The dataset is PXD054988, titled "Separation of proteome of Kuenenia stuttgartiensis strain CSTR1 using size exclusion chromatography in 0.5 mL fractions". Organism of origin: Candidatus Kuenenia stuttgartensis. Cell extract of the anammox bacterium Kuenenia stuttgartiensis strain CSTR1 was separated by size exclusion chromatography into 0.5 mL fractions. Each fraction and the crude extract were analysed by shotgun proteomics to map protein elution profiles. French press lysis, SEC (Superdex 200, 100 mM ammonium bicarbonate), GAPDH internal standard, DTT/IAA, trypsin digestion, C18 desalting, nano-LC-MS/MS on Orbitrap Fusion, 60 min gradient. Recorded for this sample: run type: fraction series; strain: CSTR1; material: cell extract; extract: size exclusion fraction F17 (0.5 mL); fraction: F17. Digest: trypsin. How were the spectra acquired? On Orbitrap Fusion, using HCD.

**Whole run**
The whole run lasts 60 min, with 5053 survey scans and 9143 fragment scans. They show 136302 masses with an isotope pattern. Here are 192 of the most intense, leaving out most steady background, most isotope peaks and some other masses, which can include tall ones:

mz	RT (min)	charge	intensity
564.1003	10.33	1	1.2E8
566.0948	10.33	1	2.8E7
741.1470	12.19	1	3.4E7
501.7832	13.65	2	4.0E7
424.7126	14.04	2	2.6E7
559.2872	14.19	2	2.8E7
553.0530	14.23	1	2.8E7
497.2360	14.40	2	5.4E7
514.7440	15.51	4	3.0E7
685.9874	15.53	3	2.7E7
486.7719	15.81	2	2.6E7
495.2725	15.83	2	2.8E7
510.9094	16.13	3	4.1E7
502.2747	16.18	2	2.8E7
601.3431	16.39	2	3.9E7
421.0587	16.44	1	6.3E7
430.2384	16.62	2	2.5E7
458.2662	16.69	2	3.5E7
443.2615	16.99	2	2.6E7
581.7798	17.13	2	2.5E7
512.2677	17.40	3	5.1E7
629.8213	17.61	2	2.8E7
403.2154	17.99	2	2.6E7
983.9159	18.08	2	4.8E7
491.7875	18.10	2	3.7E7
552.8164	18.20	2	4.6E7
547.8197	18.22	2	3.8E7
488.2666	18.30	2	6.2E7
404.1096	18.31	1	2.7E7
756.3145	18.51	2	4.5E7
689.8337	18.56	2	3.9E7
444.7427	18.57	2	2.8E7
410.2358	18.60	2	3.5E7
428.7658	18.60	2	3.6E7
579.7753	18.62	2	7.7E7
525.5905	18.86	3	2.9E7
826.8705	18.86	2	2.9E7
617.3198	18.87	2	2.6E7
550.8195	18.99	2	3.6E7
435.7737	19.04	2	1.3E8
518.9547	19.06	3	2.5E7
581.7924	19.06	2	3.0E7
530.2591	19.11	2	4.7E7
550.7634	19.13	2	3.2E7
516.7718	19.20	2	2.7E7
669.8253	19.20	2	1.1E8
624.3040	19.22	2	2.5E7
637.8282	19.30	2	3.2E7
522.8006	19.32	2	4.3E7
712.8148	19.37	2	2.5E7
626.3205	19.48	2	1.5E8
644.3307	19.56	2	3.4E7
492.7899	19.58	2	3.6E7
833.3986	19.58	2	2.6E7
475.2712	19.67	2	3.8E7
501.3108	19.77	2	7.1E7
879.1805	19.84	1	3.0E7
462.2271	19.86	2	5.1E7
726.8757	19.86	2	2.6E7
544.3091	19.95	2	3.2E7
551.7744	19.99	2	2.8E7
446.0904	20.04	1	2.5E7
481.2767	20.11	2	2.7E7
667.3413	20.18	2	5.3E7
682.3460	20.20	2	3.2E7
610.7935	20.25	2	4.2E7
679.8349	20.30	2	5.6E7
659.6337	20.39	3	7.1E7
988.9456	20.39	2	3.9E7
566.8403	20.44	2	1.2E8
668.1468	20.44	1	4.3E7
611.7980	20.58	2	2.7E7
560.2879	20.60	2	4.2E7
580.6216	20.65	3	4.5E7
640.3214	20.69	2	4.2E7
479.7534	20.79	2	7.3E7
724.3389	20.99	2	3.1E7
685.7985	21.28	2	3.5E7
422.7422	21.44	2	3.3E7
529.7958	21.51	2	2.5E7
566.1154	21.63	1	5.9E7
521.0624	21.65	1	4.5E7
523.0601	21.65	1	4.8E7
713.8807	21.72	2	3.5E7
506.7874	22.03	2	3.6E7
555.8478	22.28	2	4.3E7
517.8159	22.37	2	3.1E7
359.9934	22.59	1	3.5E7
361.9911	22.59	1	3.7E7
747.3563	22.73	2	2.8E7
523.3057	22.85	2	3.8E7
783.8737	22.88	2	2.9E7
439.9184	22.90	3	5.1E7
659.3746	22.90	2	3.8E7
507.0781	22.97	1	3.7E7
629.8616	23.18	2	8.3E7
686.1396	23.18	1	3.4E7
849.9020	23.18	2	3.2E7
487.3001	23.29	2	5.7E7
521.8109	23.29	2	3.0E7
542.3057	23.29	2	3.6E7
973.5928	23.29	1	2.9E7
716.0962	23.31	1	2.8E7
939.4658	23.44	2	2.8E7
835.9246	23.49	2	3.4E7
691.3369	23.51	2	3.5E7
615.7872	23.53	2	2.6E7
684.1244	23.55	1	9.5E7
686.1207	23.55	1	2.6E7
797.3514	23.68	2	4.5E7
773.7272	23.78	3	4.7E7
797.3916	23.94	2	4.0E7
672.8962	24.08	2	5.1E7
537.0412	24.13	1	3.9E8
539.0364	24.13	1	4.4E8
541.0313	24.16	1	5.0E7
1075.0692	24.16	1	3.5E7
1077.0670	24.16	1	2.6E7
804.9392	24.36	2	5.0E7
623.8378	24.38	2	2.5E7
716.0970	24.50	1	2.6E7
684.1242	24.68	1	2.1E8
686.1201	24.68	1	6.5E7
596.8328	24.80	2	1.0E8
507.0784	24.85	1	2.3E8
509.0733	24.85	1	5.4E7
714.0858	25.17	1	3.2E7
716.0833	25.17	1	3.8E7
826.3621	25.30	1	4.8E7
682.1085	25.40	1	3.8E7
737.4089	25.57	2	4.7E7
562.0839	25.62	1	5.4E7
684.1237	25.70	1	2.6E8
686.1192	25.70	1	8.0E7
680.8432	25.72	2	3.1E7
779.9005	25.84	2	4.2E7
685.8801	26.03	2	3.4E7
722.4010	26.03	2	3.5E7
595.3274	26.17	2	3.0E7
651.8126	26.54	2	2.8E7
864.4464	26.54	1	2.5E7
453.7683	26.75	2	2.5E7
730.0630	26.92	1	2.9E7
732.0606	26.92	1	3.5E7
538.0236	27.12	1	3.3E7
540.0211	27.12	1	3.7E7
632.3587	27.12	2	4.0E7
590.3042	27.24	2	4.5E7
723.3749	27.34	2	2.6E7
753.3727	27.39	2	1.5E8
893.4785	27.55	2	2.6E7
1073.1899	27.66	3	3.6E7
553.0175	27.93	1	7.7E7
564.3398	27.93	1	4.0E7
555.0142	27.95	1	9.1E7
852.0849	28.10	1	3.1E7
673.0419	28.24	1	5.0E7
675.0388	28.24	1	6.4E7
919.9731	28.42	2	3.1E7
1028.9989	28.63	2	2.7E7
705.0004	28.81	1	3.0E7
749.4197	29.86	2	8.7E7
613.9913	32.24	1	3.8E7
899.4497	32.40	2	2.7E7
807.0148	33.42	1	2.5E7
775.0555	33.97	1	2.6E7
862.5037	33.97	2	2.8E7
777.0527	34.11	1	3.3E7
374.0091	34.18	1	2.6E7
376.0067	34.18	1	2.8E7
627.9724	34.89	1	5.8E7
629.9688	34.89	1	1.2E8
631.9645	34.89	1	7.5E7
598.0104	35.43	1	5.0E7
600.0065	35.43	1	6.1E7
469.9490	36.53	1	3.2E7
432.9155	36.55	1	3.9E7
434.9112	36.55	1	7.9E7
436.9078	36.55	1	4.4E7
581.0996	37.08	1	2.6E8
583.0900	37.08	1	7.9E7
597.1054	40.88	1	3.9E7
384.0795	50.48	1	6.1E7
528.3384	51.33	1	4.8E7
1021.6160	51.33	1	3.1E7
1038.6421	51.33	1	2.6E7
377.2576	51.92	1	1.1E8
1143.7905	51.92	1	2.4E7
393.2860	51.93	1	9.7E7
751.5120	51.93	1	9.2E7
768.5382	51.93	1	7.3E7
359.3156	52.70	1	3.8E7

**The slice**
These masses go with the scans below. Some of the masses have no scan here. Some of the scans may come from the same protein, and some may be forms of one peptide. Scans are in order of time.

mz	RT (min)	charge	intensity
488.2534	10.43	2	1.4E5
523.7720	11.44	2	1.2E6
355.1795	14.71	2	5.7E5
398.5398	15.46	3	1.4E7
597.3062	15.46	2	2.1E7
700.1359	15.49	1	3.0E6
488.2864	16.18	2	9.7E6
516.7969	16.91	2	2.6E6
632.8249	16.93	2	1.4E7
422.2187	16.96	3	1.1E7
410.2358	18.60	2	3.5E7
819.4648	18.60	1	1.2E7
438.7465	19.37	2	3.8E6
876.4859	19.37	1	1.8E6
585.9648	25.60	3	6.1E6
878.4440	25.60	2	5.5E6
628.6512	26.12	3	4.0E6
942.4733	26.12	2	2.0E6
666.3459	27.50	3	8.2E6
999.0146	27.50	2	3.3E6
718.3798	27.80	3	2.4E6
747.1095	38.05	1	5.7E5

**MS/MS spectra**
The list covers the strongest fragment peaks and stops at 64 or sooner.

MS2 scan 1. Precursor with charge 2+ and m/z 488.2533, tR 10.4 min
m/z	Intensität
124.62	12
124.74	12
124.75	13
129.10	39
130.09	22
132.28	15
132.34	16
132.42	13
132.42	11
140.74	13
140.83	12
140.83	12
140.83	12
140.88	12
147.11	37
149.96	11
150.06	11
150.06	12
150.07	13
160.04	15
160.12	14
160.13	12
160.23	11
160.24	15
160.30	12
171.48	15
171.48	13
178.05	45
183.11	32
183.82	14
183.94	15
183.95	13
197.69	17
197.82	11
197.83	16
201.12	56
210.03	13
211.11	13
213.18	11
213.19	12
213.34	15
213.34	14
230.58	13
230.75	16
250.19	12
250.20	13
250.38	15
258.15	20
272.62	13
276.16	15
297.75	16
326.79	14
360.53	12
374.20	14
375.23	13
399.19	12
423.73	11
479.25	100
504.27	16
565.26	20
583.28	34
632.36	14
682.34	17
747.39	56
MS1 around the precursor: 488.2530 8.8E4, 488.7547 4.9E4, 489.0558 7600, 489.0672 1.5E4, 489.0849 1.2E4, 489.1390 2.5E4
Call: EVDKEVEK
Match probability: 0.99
Ions assigned: 129.10 (y1-H2O) | 130.09 (y1-NH3) | 147.11 (y1) | 201.12 (a2) | 211.11 (b2-H2O) | 258.15 (y2-H2O) | 276.16 (y2) | 374.20 (y6²⁺) | 375.23 (y3) | 423.73 (y7²⁺) | 479.25 (precursor-H2O²⁺) | 504.27 (y4) | 583.28 (b5-H2O) | 632.36 (y5) | 682.34 (b6-H2O) | 747.39 (y6)

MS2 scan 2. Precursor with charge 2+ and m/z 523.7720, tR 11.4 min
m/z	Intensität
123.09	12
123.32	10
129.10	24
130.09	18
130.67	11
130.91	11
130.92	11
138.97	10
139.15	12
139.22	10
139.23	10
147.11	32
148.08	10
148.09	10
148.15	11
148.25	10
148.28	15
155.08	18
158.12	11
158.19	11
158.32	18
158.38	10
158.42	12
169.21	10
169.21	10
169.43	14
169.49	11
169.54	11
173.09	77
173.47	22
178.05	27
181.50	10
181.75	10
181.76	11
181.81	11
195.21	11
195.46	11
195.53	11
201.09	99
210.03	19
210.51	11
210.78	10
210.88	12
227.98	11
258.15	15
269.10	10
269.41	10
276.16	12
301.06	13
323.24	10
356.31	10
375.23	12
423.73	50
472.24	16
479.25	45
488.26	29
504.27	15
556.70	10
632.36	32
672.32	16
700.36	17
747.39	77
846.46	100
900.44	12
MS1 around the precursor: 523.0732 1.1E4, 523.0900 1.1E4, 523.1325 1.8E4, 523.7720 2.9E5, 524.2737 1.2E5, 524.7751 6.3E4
Relative to scan 1, this peptide measures about 71.04 Da heavier. Shared peaks include that scan's y1, y2, y3, y4, y5, y6 and y7²⁺.
Call: AEVDKEVEK
Match probability: 0.99
Ions assigned: 129.10 (y1-H2O) | 130.09 (y1-NH3) | 147.11 (y1) | 173.09 (a2) | 201.09 (b2) | 258.15 (y2-H2O) | 276.16 (y2) | 375.23 (y3) | 423.73 (y7²⁺) | 472.24 (int(EVDK)) | 479.25 (y8-H2O²⁺) | 488.26 (y8²⁺) | 504.27 (y4) | 632.36 (y5) | 672.32 (b6) | 747.39 (y6) | 846.46 (y7) | 900.44 (b8)

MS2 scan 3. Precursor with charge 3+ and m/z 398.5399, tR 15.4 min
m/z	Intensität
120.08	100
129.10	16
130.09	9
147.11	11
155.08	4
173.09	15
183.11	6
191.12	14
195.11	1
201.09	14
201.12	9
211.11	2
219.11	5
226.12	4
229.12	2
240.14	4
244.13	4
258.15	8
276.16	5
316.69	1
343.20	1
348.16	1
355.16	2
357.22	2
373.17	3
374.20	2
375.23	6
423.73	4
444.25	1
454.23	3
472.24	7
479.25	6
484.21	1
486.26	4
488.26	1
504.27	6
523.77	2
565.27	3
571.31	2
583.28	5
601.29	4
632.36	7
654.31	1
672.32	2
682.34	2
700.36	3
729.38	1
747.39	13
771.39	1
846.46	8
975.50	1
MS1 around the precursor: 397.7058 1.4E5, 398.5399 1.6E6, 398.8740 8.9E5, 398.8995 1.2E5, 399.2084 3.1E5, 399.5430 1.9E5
Compared with scan 2, the neutral mass is about 147.07 Da heavier. The peaks in common include that scan's y2, y3, y4, y5, y6, y7, y7²⁺ and y8²⁺. Shifted by that mass: that scan's b2 to 348.16 (b3 here).
Call: FAEVDKEVEK
Match probability: 0.99
Ions assigned: 120.08 (Imm-F) | 129.10 (y1-H2O) | 130.09 (y1-NH3) | 147.11 (y1) | 173.09 (int(AE-CO)) | 191.12 (a2) | 201.09 (int(AE)) | 201.12 (int(EV-CO)) | 211.11 (int(EV-H2O)) | 219.11 (b2) | 229.12 (int(EV)) | 244.13 (int(DK)) | 258.15 (y2-H2O) | 276.16 (y2) | 316.69 (y5²⁺) | 343.20 (int(VDK)) | 348.16 (b3) | 355.16 (int(DKE-H2O)) | 357.22 (y3-H2O) | 373.17 (int(DKE)) | 374.20 (y6²⁺) | 375.23 (y3) | 423.73 (y7²⁺) | 472.24 (int(EVDK)) | 479.25 (y8-H2O²⁺) | 486.26 (y4-H2O) | 488.26 (y8²⁺) | 504.27 (y4) | 523.77 (y9²⁺) | 632.36 (y5) | 729.38 (y6-H2O) | 747.39 (y6) | 846.46 (y7) | 975.50 (y8)

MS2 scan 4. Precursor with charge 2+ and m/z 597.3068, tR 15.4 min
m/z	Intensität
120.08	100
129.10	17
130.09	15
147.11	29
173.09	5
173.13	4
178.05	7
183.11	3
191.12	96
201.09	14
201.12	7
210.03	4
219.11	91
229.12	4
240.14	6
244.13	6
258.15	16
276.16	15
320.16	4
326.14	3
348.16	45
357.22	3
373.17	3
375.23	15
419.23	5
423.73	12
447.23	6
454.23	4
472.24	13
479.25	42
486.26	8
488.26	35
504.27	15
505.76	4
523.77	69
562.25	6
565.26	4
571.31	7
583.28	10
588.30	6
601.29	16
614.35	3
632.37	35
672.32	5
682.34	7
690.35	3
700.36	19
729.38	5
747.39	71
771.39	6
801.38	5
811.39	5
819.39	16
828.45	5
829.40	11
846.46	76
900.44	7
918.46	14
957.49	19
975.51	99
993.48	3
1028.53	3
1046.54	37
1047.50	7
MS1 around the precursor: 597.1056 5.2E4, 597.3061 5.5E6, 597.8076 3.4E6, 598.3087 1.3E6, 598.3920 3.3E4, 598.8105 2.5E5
Same neutral mass as scan 3, at another charge and at about the same time. Recurring here: scan 3's y4, y5, y6, y7, y7²⁺, y8, y8²⁺ and y9²⁺.
Call: FAEVDKEVEK
Match probability: 0.99
Ions assigned: 120.08 (Imm-F) | 129.10 (y1-H2O) | 130.09 (y1-NH3) | 147.11 (y1) | 173.09 (int(AE-CO)) | 191.12 (a2) | 201.09 (int(AE)) | 201.12 (int(EV-CO)) | 219.11 (b2) | 229.12 (int(EV)) | 244.13 (int(DK)) | 258.15 (y2-H2O) | 276.16 (y2) | 320.16 (a3) | 348.16 (b3) | 357.22 (y3-H2O) | 373.17 (int(DKE)) | 375.23 (y3) | 419.23 (a4) | 423.73 (y7²⁺) | 447.23 (b4) | 472.24 (int(EVDK)) | 479.25 (y8-H2O²⁺) | 486.26 (y4-H2O) | 488.26 (y8²⁺) | 504.27 (y4) | 523.77 (y9²⁺) | 562.25 (b5) | 588.30 (precursor-H2O²⁺) | 614.35 (y5-H2O) | 632.37 (y5) | 690.35 (b6) | 729.38 (y6-H2O) | 747.39 (y6) | 801.38 (b7-H2O) | 819.39 (b7) | 828.45 (y7-H2O) | 846.46 (y7) | 918.46 (b8) | 957.49 (y8-H2O) | 975.51 (y8) | 1028.53 (y9-H2O) | 1046.54 (y9) | 1047.50 (b9)

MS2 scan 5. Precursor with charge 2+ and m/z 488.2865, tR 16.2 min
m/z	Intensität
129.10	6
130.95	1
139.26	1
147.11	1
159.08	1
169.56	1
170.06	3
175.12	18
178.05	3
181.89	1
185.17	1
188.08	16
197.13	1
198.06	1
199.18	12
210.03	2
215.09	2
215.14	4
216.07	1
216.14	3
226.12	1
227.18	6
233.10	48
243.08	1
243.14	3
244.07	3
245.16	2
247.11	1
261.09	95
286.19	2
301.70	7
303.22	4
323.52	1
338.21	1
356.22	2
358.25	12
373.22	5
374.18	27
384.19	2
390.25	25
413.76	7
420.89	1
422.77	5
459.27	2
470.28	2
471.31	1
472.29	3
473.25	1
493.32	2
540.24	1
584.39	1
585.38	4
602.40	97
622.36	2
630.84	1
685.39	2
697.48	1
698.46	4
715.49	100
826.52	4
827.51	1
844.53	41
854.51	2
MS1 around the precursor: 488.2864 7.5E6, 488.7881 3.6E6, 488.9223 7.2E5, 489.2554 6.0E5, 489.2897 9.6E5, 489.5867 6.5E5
Call: MEIIVSKR
Match probability: 0.99
Ions assigned: 175.12 (y1) | 199.18 (int(II-CO)) | 215.14 (int(EI-CO)) | 216.14 (int(SK)) | 227.18 (int(II)) | 233.10 (a2) | 243.08 (b2-H2O) | 243.14 (int(EI)) | 245.16 (y4²⁺) | 261.09 (b2) | 286.19 (y2-NH3) | 301.70 (y5²⁺) | 303.22 (y2) | 338.21 (int(EII-H2O)) | 356.22 (int(EII)) | 358.25 (y6²⁺) | 373.22 (y3-NH3) | 374.18 (b3) | 390.25 (y3) | 413.76 (y7-H2O²⁺) | 422.77 (y7²⁺) | 471.31 (y4-H2O) | 472.29 (y4-NH3) | 584.39 (y5-H2O) | 585.38 (y5-NH3) | 602.40 (y5) | 697.48 (y6-H2O) | 698.46 (y6-NH3) | 715.49 (y6) | 826.52 (y7-H2O) | 827.51 (y7-NH3) | 844.53 (y7)

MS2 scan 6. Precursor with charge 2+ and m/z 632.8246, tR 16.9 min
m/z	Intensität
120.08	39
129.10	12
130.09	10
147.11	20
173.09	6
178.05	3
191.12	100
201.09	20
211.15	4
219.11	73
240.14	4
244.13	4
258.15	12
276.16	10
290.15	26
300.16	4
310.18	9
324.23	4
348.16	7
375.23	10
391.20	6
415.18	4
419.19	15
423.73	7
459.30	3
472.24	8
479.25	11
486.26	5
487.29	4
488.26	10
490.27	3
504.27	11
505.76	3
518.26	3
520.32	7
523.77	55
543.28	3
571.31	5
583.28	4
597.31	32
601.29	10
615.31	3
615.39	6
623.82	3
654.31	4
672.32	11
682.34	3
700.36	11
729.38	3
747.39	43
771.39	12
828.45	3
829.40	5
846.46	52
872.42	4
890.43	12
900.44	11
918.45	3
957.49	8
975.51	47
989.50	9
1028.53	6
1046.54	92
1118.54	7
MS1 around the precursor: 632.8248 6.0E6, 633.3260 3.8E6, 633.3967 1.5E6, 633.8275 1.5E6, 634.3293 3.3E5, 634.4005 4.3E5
Relative to scan 4, the neutral mass is about 71.04 Da heavier. Recurring here: that scan's y4, y6, y7, y7²⁺, y8, y8²⁺, y9 and y9²⁺. Moved by the same mass: that scan's b2 to 290.15 (b3 here), b3 to 419.19 (b4 here), b4 to 518.26 (b5 here), b7 to 890.43 (b8 here), b8 to 989.50 (b9 here).
Call: AFAEVDKEVEK
Match probability: 0.99
Ions assigned: 120.08 (Imm-F) | 129.10 (y1-H2O) | 130.09 (y1-NH3) | 147.11 (y1) | 173.09 (int(AE-CO)) | 191.12 (a2) | 201.09 (int(AE)) | 219.11 (b2) | 244.13 (int(DK)) | 258.15 (y2-H2O) | 276.16 (y2) | 290.15 (b3) | 300.16 (int(AEV)) | 348.16 (int(FAE)) | 375.23 (y3) | 391.20 (a4) | 415.18 (int(AEVD)) | 419.19 (b4) | 423.73 (y7²⁺) | 472.24 (int(EVDK)) | 479.25 (y8-H2O²⁺) | 486.26 (y4-H2O) | 488.26 (y8²⁺) | 490.27 (a5) | 504.27 (y4) | 518.26 (b5) | 523.77 (y9²⁺) | 597.31 (y10²⁺) | 623.82 (precursor-H2O²⁺) | 729.38 (y6-H2O) | 747.39 (y6) | 828.45 (y7-H2O) | 846.46 (y7) | 872.42 (b8-H2O) | 890.43 (b8) | 957.49 (y8-H2O) | 975.51 (y8) | 989.50 (b9) | 1028.53 (y9-H2O) | 1046.54 (y9) | 1118.54 (b10)

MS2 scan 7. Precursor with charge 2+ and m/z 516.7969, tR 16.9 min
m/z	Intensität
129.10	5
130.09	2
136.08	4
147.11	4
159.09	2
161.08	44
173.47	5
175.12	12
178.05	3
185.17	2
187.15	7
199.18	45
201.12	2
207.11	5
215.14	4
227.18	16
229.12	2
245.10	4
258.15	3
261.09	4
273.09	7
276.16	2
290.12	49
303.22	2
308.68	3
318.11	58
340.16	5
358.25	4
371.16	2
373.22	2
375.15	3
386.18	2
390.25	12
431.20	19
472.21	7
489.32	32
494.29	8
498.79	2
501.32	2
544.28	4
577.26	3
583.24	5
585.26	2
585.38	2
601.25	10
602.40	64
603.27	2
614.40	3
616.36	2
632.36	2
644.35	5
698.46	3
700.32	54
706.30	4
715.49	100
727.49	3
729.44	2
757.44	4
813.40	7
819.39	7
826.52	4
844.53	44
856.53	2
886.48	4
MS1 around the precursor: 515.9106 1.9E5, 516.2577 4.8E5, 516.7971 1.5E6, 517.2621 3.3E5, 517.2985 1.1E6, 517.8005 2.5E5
Against scan 5, the neutral mass is about 57.02 Da heavier. Shared peaks include that scan's y1, y2, y3, y5, y6, y6²⁺ and y7. Moved by the same mass: that scan's b2 to 318.11, b3 to 431.20.
Call: [Carbamidomethyl]-MEIIVSKR
Match probability: 0.85
Not ruled out: M[Carbamidomethyl]EIIVSKR 0.05
The fragments leave the site open.
Ions assigned under the best match: 161.08 (a1) | 175.12 (y1) | 199.18 (int(II-CO)) | 227.18 (int(II)) | 290.12 (a2) | 303.22 (y2) | 318.11 (b2) | 358.25 (y6²⁺) | 373.22 (y3-NH3) | 390.25 (y3) | 431.20 (b3) | 489.32 (y4) | 544.28 (b4) | 585.38 (y5-NH3) | 602.40 (y5) | 698.46 (y6-NH3) | 715.49 (y6) | 826.52 (y7-H2O) | 844.53 (y7)

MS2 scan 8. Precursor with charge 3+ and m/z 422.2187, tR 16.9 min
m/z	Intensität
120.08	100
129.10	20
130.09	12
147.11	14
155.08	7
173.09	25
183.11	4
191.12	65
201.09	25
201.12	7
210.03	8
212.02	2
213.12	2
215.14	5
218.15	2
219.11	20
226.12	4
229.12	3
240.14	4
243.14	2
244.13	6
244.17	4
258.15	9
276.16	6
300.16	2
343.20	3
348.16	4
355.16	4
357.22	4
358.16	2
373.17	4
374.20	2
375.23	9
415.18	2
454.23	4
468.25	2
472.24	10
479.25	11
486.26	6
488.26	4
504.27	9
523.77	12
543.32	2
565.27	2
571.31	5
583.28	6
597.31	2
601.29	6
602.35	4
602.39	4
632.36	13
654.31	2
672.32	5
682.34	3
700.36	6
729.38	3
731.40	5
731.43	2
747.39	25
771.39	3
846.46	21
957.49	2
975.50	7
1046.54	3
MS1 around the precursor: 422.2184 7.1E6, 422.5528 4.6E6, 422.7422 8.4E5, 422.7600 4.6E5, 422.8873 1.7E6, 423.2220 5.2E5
Same neutral mass as scan 6, in a different charge state and at about the same time. Shared peaks include that scan's y4, y6, y7, y8, y8²⁺, y9, y9²⁺ and y10²⁺.
Call: AFAEVDKEVEK
Match probability: 0.99
Ions assigned: 120.08 (Imm-F) | 129.10 (y1-H2O) | 130.09 (y1-NH3) | 147.11 (y1) | 173.09 (int(AE-CO)) | 191.12 (a2) | 201.09 (int(AE)) | 201.12 (int(EV-CO)) | 219.11 (b2) | 229.12 (int(EV)) | 244.13 (int(DK)) | 258.15 (y2-H2O) | 276.16 (y2) | 300.16 (int(AEV)) | 343.20 (int(VDK)) | 348.16 (int(FAE)) | 355.16 (int(DKE-H2O)) | 357.22 (y3-H2O) | 358.16 (int(EVE)) | 373.17 (int(DKE)) | 374.20 (y6²⁺) | 375.23 (y3) | 415.18 (int(AEVD)) | 472.24 (int(EVDK)) | 479.25 (y8-H2O²⁺) | 486.26 (y4-H2O) | 488.26 (y8²⁺) | 504.27 (y4) | 523.77 (y9²⁺) | 597.31 (y10²⁺) | 632.36 (y5) | 729.38 (y6-H2O) | 747.39 (y6) | 846.46 (y7) | 957.49 (y8-H2O) | 975.50 (y8) | 1046.54 (y9)

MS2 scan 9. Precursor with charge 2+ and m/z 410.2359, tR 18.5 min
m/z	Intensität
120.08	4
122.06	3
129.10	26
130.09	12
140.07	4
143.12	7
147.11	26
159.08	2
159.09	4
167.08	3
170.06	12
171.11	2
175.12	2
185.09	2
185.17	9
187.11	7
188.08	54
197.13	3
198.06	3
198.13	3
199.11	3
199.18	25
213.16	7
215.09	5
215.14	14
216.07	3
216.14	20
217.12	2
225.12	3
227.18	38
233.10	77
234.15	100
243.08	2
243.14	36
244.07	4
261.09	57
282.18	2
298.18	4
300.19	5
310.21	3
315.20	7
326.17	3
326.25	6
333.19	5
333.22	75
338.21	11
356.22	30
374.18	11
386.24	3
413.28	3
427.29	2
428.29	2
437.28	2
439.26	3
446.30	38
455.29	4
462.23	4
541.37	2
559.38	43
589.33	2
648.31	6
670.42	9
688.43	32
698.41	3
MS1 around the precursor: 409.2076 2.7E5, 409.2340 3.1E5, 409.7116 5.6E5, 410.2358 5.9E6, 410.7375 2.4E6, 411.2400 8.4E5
Relative to scan 5, the neutral mass is about 156.10 Da lighter. Recurring here: that scan's b2 and b3. Moved by the same mass: scan 5's y2 to 147.11 (y1 here), y3 to 234.15 (y2 here), y5 to 446.30 (y4 here), y6 to 559.38 (y5 here), y7 to 688.43 (y6 here).
Call: MEIIVSK
Match probability: 0.99
Ions assigned: 129.10 (y1-H2O) | 130.09 (y1-NH3) | 147.11 (y1) | 185.17 (int(IV-CO)) | 187.11 (int(VS)) | 199.18 (int(II-CO)) | 213.16 (int(IV)) | 215.14 (y4-NH3²⁺) | 216.14 (y2-H2O) | 217.12 (y2-NH3) | 225.12 (int(EI-H2O)) | 227.18 (int(II)) | 233.10 (a2) | 234.15 (y2) | 243.08 (b2-H2O) | 243.14 (int(EI)) | 261.09 (b2) | 282.18 (int(IVS-H2O)) | 300.19 (int(IVS)) | 315.20 (y3-H2O) | 326.25 (int(IIV)) | 333.22 (y3) | 338.21 (int(EII-H2O)) | 356.22 (int(EII)) | 374.18 (b3) | 413.28 (int(IIVS)) | 428.29 (y4-H2O) | 446.30 (y4) | 455.29 (int(EIIV)) | 541.37 (y5-H2O) | 559.38 (y5) | 670.42 (y6-H2O) | 688.43 (y6)

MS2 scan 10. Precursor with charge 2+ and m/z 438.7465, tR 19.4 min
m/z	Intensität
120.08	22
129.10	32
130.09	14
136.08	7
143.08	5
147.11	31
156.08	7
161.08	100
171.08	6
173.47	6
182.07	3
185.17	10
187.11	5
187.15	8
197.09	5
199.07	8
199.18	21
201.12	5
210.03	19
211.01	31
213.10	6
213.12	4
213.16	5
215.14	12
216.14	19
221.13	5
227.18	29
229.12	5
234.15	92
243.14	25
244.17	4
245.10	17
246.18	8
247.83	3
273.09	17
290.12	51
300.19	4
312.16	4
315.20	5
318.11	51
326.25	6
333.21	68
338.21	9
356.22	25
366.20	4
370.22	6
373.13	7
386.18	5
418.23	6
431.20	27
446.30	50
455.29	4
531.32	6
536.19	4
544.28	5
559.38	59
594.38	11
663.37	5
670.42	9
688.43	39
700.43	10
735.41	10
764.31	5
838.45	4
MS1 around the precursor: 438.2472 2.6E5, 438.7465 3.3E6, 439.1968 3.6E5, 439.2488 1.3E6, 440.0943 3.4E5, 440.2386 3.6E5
Compared with scan 9, this peptide measures about 57.02 Da heavier. Recurring here: scan 9's y1, y2, y3, y4, y5 and y6. Shifted by that mass: scan 9's b2 to 318.11, b3 to 431.20.
Call: [Carbamidomethyl]-MEIIVSK
Match probability: 0.90
Ions assigned: 129.10 (y1-H2O) | 130.09 (y1-NH3) | 147.11 (y1) | 161.08 (a1) | 185.17 (int(IV-CO)) | 187.11 (int(VS)) | 199.18 (int(II-CO)) | 213.16 (int(IV)) | 215.14 (y4-NH3²⁺) | 216.14 (y2-H2O) | 227.18 (int(II)) | 234.15 (y2) | 243.14 (int(EI)) | 290.12 (a2) | 300.19 (int(IVS)) | 315.20 (y3-H2O) | 318.11 (b2) | 326.25 (int(IIV)) | 333.21 (y3) | 338.21 (int(EII-H2O)) | 356.22 (int(EII)) | 431.20 (b3) | 446.30 (y4) | 455.29 (int(EIIV)) | 544.28 (b4) | 559.38 (y5) | 670.42 (y6-H2O) | 688.43 (y6)

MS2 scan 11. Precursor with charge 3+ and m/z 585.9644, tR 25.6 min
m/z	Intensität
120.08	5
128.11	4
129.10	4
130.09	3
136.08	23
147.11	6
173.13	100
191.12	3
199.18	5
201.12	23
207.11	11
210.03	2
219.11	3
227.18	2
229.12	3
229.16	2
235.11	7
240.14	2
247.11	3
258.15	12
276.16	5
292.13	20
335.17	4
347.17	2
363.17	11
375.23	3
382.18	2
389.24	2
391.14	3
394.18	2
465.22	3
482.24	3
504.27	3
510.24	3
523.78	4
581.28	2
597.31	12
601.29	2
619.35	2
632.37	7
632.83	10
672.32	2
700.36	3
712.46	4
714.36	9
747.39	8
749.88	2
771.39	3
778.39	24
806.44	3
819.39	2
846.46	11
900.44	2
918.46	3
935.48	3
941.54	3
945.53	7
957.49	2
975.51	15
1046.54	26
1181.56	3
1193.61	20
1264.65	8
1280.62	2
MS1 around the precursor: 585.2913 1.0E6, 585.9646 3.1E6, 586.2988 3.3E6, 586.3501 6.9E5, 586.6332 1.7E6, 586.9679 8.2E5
Relative to scan 6, this peptide measures about 491.24 Da heavier. Recurring here: that scan's y3, y4, y6, y7, y8, y9, y9²⁺ and y10²⁺.
Call: SIGAYAFAEVDKEVEK
Match probability: 0.99
Ions assigned: 120.08 (Imm-F) | 129.10 (y1-H2O) | 130.09 (y1-NH3) | 136.08 (Imm-Y) | 147.11 (y1) | 173.13 (a2) | 191.12 (int(AF-CO)) | 201.12 (b2) | 207.11 (int(AY-CO)) | 219.11 (int(AF)) | 229.12 (int(EV)) | 235.11 (int(AY)) | 240.14 (b3-H2O) | 258.15 (b3) | 276.16 (y2) | 292.13 (int(GAY)) | 363.17 (int(GAYA)) | 375.23 (y3) | 382.18 (int(YAF)) | 504.27 (y4) | 523.78 (y9²⁺) | 597.31 (y10²⁺) | 632.37 (y5) | 632.83 (y11²⁺) | 714.36 (y12²⁺) | 747.39 (y6) | 749.88 (y13²⁺) | 778.39 (y14²⁺) | 846.46 (y7) | 957.49 (y8-H2O) | 975.51 (y8) | 1046.54 (y9) | 1193.61 (y10) | 1264.65 (y11)

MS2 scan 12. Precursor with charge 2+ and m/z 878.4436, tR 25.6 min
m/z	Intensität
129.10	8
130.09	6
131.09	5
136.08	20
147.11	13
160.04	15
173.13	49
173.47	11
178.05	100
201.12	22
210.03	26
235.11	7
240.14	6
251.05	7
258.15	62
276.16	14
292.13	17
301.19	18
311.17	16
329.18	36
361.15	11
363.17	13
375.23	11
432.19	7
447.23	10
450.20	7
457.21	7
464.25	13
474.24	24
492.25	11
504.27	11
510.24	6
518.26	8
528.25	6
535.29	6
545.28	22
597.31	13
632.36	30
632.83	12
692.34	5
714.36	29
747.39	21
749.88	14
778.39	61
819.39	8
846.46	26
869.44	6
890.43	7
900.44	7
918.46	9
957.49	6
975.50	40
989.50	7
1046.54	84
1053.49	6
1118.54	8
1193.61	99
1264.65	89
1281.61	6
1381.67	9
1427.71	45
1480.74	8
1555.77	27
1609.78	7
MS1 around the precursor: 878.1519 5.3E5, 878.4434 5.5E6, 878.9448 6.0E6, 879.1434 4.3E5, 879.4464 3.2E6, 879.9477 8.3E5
Same neutral mass as scan 11, at another charge and at about the same time. The peaks in common include scan 11's y9, y10, y10²⁺, y11, y11²⁺, y12²⁺, y13²⁺ and y14²⁺.
Call: SIGAYAFAEVDKEVEK
Match probability: 0.99
Ions assigned: 129.10 (y1-H2O) | 130.09 (y1-NH3) | 136.08 (Imm-Y) | 147.11 (y1) | 173.13 (a2) | 201.12 (b2) | 235.11 (int(AY)) | 240.14 (b3-H2O) | 258.15 (b3) | 276.16 (y2) | 292.13 (int(GAY)) | 301.19 (a4) | 311.17 (b4-H2O) | 329.18 (b4) | 363.17 (int(GAYA)) | 375.23 (y3) | 447.23 (int(FAEV)) | 464.25 (a5) | 474.24 (b5-H2O) | 492.25 (b5) | 504.27 (y4) | 545.28 (b6-H2O) | 597.31 (y10²⁺) | 632.36 (y5) | 632.83 (y11²⁺) | 692.34 (b7-H2O) | 714.36 (y12²⁺) | 747.39 (y6) | 749.88 (y13²⁺) | 778.39 (y14²⁺) | 846.46 (y7) | 869.44 (precursor-H2O²⁺) | 957.49 (y8-H2O) | 975.50 (y8) | 1046.54 (y9) | 1193.61 (y10) | 1264.65 (y11) | 1381.67 (b13) | 1427.71 (y12) | 1480.74 (b14) | 1555.77 (y14) | 1609.78 (b15)

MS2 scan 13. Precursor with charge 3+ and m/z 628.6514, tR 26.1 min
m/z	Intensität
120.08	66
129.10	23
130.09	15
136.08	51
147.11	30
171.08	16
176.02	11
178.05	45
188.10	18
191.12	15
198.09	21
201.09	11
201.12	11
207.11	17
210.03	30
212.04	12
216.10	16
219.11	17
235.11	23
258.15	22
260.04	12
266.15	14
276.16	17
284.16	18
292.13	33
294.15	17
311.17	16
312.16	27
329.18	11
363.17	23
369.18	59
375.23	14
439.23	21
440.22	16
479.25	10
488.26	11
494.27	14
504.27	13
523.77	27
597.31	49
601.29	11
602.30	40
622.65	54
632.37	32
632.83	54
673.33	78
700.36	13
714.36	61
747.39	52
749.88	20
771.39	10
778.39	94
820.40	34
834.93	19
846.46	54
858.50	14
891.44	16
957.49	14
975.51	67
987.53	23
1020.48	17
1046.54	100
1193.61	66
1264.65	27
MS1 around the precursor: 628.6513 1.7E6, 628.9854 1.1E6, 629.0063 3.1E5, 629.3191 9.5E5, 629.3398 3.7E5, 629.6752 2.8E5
Compared with scan 12, this peptide measures about 128.06 Da heavier. The peaks in common include that scan's y9, y10, y10²⁺, y11, y11²⁺, y12²⁺, y13²⁺ and y14²⁺. Shifted by that mass: that scan's b2 to 329.18 (b3 here).
Call: QSIGAYAFAEVDKEVEK
Match probability: 0.99
Ions assigned: 120.08 (Imm-F) | 129.10 (y1-H2O) | 130.09 (y1-NH3) | 136.08 (Imm-Y) | 147.11 (y1) | 188.10 (a2) | 191.12 (int(AF-CO)) | 198.09 (b2-H2O) | 201.09 (int(AE)) | 201.12 (int(SI)) | 207.11 (int(AY-CO)) | 216.10 (b2) | 219.11 (int(AF)) | 235.11 (int(AY)) | 258.15 (y2-H2O) | 276.16 (y2) | 292.13 (int(GAY)) | 311.17 (b3-H2O) | 312.16 (b3-NH3) | 329.18 (b3) | 363.17 (int(GAYA)) | 369.18 (b4-NH3) | 375.23 (y3) | 439.23 (b5-H2O) | 440.22 (b5-NH3) | 479.25 (y8-H2O²⁺) | 488.26 (y8²⁺) | 504.27 (y4) | 523.77 (y9²⁺) | 597.31 (y10²⁺) | 602.30 (b6-H2O) | 622.65 (precursor-H2O³⁺) | 632.37 (y5) | 632.83 (y11²⁺) | 673.33 (b7-H2O) | 714.36 (y12²⁺) | 747.39 (y6) | 749.88 (y13²⁺) | 778.39 (y14²⁺) | 820.40 (b8-H2O) | 834.93 (y15²⁺) | 846.46 (y7) | 891.44 (b9-H2O) | 957.49 (y8-H2O) | 975.51 (y8) | 1020.48 (b10-H2O) | 1046.54 (y9) | 1193.61 (y10) | 1264.65 (y11)

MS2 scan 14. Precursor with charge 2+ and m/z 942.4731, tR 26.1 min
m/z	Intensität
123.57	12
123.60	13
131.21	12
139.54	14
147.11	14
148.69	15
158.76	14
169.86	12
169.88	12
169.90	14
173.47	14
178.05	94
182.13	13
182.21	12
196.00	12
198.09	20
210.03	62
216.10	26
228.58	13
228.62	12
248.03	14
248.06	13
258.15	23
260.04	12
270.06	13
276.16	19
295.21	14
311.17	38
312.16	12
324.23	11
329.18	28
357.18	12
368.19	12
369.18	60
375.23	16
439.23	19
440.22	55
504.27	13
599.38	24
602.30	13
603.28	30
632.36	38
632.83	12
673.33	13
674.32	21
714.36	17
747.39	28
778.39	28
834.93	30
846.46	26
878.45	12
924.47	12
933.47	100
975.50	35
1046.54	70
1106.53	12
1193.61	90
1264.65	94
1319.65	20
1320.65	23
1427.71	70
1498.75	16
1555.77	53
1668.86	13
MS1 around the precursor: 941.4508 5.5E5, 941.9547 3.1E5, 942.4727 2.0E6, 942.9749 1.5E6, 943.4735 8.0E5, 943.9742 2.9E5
Same neutral mass as scan 13, at another charge and at about the same time. Recurring here: scan 13's y8, y9, y10, y11, y11²⁺, y12²⁺, y14²⁺ and y15²⁺.
Call: QSIGAYAFAEVDKEVEK
Match probability: 0.99
Ions assigned: 147.11 (y1) | 198.09 (b2-H2O) | 216.10 (b2) | 258.15 (y2-H2O) | 276.16 (y2) | 311.17 (b3-H2O) | 312.16 (b3-NH3) | 329.18 (b3) | 368.19 (b4-H2O) | 369.18 (b4-NH3) | 375.23 (y3) | 439.23 (b5-H2O) | 440.22 (b5-NH3) | 504.27 (y4) | 602.30 (b6-H2O) | 603.28 (b6-NH3) | 632.36 (y5) | 632.83 (y11²⁺) | 673.33 (b7-H2O) | 674.32 (b7-NH3) | 714.36 (y12²⁺) | 747.39 (y6) | 778.39 (y14²⁺) | 834.93 (y15²⁺) | 846.46 (y7) | 878.45 (y16²⁺) | 933.47 (precursor-H2O²⁺) | 975.50 (y8) | 1046.54 (y9) | 1193.61 (y10) | 1264.65 (y11) | 1427.71 (y12) | 1498.75 (y13) | 1555.77 (y14) | 1668.86 (y15)

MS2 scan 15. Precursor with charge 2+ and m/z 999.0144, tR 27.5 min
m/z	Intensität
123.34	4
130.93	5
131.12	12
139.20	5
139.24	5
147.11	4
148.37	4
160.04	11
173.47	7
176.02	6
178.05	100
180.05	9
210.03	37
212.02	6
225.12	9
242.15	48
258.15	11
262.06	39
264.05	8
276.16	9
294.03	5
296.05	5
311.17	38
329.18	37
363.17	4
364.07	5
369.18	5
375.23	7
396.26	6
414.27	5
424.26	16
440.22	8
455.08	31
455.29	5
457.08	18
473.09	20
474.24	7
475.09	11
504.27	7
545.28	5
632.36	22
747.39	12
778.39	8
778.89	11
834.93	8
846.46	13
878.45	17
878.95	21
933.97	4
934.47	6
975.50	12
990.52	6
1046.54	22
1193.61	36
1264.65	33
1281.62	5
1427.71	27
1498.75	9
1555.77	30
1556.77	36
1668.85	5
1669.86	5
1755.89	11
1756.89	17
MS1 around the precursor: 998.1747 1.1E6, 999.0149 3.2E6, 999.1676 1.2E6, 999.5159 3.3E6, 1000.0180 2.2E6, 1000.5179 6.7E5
Against scan 13, this peptide measures about 113.08 Da heavier. Shared peaks include that scan's y6, y7, y8, y9, y10, y11, y14²⁺ and y15²⁺. Moved by the same mass: scan 13's b2 to 329.18 (b3 here).
Call: LQSIGAYAFAEVDKEVEK
Match probability: 0.99
Ions assigned: 147.11 (y1) | 225.12 (b2-NH3) | 242.15 (b2) | 258.15 (y2-H2O) | 276.16 (y2) | 311.17 (b3-H2O) | 329.18 (b3) | 363.17 (int(GAYA)) | 375.23 (y3) | 424.26 (b4-H2O) | 504.27 (y4) | 632.36 (y5) | 747.39 (y6) | 778.39 (y14²⁺) | 778.89 (y14²⁺ iso1) | 834.93 (y15²⁺) | 846.46 (y7) | 878.45 (y16²⁺) | 878.95 (y16²⁺ iso1) | 933.97 (y17-NH3²⁺) | 934.47 (b9-NH3) | 975.50 (y8) | 990.52 (precursor-NH3²⁺) | 1046.54 (y9) | 1193.61 (y10) | 1264.65 (y11) | 1427.71 (y12) | 1498.75 (y13) | 1555.77 (y14) | 1556.77 (y14 iso1) | 1668.85 (y15) | 1669.86 (y15 iso1) | 1755.89 (y16) | 1756.89 (y16 iso1)

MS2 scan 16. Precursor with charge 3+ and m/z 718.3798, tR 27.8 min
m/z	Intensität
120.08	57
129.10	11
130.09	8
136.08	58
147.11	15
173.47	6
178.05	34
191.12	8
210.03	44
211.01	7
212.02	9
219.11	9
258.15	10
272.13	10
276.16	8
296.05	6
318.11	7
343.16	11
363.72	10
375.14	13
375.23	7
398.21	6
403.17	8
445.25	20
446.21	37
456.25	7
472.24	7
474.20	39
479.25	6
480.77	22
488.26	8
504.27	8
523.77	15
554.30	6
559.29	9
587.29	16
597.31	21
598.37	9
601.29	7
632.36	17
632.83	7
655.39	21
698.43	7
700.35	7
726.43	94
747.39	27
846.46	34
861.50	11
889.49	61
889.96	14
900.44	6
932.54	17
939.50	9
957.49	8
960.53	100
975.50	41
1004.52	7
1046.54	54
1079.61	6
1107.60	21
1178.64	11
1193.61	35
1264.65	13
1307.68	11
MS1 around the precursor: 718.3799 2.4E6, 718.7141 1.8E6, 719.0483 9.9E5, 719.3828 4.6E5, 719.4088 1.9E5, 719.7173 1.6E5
Compared with scan 15, the neutral mass is about 156.10 Da heavier. Shared peaks include scan 15's y4, y5, y6, y7, y8, y9, y10 and y11.
Call: RLQSIGAYAFAEVDKEVEK
Match probability: 0.99
Ions assigned: 120.08 (Imm-F) | 129.10 (y1-H2O) | 130.09 (y1-NH3) | 136.08 (Imm-Y) | 147.11 (y1) | 191.12 (b3-NH3²⁺) | 219.11 (int(AF)) | 258.15 (y2-H2O) | 276.16 (y2) | 363.72 (b7²⁺) | 375.23 (y3) | 445.25 (b8²⁺) | 472.24 (int(EVDK)) | 479.25 (y8-H2O²⁺) | 480.77 (b9²⁺) | 488.26 (y8²⁺) | 504.27 (y4) | 523.77 (y9²⁺) | 554.30 (b10²⁺) | 597.31 (y10²⁺) | 598.37 (b5) | 632.36 (y5) | 632.83 (y11²⁺) | 655.39 (b6) | 698.43 (a7) | 726.43 (b7) | 747.39 (y6) | 846.46 (y7) | 861.50 (a8) | 889.49 (b8) | 889.96 (b16²⁺) | 932.54 (a9) | 939.50 (b17²⁺) | 957.49 (y8-H2O) | 960.53 (b9) | 975.50 (y8) | 1046.54 (y9) | 1079.61 (a10) | 1107.60 (b10) | 1178.64 (b11) | 1193.61 (y10) | 1264.65 (y11) | 1307.68 (b12)

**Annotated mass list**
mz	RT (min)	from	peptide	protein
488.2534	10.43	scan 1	EVDKEVEK	dapC
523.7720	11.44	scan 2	AEVDKEVEK	dapC
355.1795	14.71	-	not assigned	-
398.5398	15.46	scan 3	FAEVDKEVEK	dapC
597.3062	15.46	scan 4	FAEVDKEVEK	dapC
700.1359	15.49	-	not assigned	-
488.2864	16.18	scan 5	MEIIVSKR	dapC
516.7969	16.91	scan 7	[Carbamidomethyl]-MEIIVSKR (site uncertain)	dapC
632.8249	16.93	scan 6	AFAEVDKEVEK	dapC
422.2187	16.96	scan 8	AFAEVDKEVEK	dapC
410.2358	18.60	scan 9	MEIIVSK	dapC
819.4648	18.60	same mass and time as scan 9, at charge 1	MEIIVSK	dapC
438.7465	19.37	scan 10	[Carbamidomethyl]-MEIIVSK	dapC
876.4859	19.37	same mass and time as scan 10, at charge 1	[Carbamidomethyl]-MEIIVSK	dapC
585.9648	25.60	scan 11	SIGAYAFAEVDKEVEK	dapC
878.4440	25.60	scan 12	SIGAYAFAEVDKEVEK	dapC
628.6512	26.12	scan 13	QSIGAYAFAEVDKEVEK	dapC
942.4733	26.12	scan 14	QSIGAYAFAEVDKEVEK	dapC
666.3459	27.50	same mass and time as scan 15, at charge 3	LQSIGAYAFAEVDKEVEK	dapC
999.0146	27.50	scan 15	LQSIGAYAFAEVDKEVEK	dapC
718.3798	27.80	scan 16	RLQSIGAYAFAEVDKEVEK	dapC
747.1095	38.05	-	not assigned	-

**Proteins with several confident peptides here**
- Scans 1, 2, 3, 4, 5, 6, 7, 8, 9, 10, 11, 12, 13, 14, 15 and 16: 10 peptides of LL-diaminopimelate aminotransferase (dapC, Q1Q3U7, Kuenenia stuttgartiensis). These scans cover residues 1-26 of its 395 residues.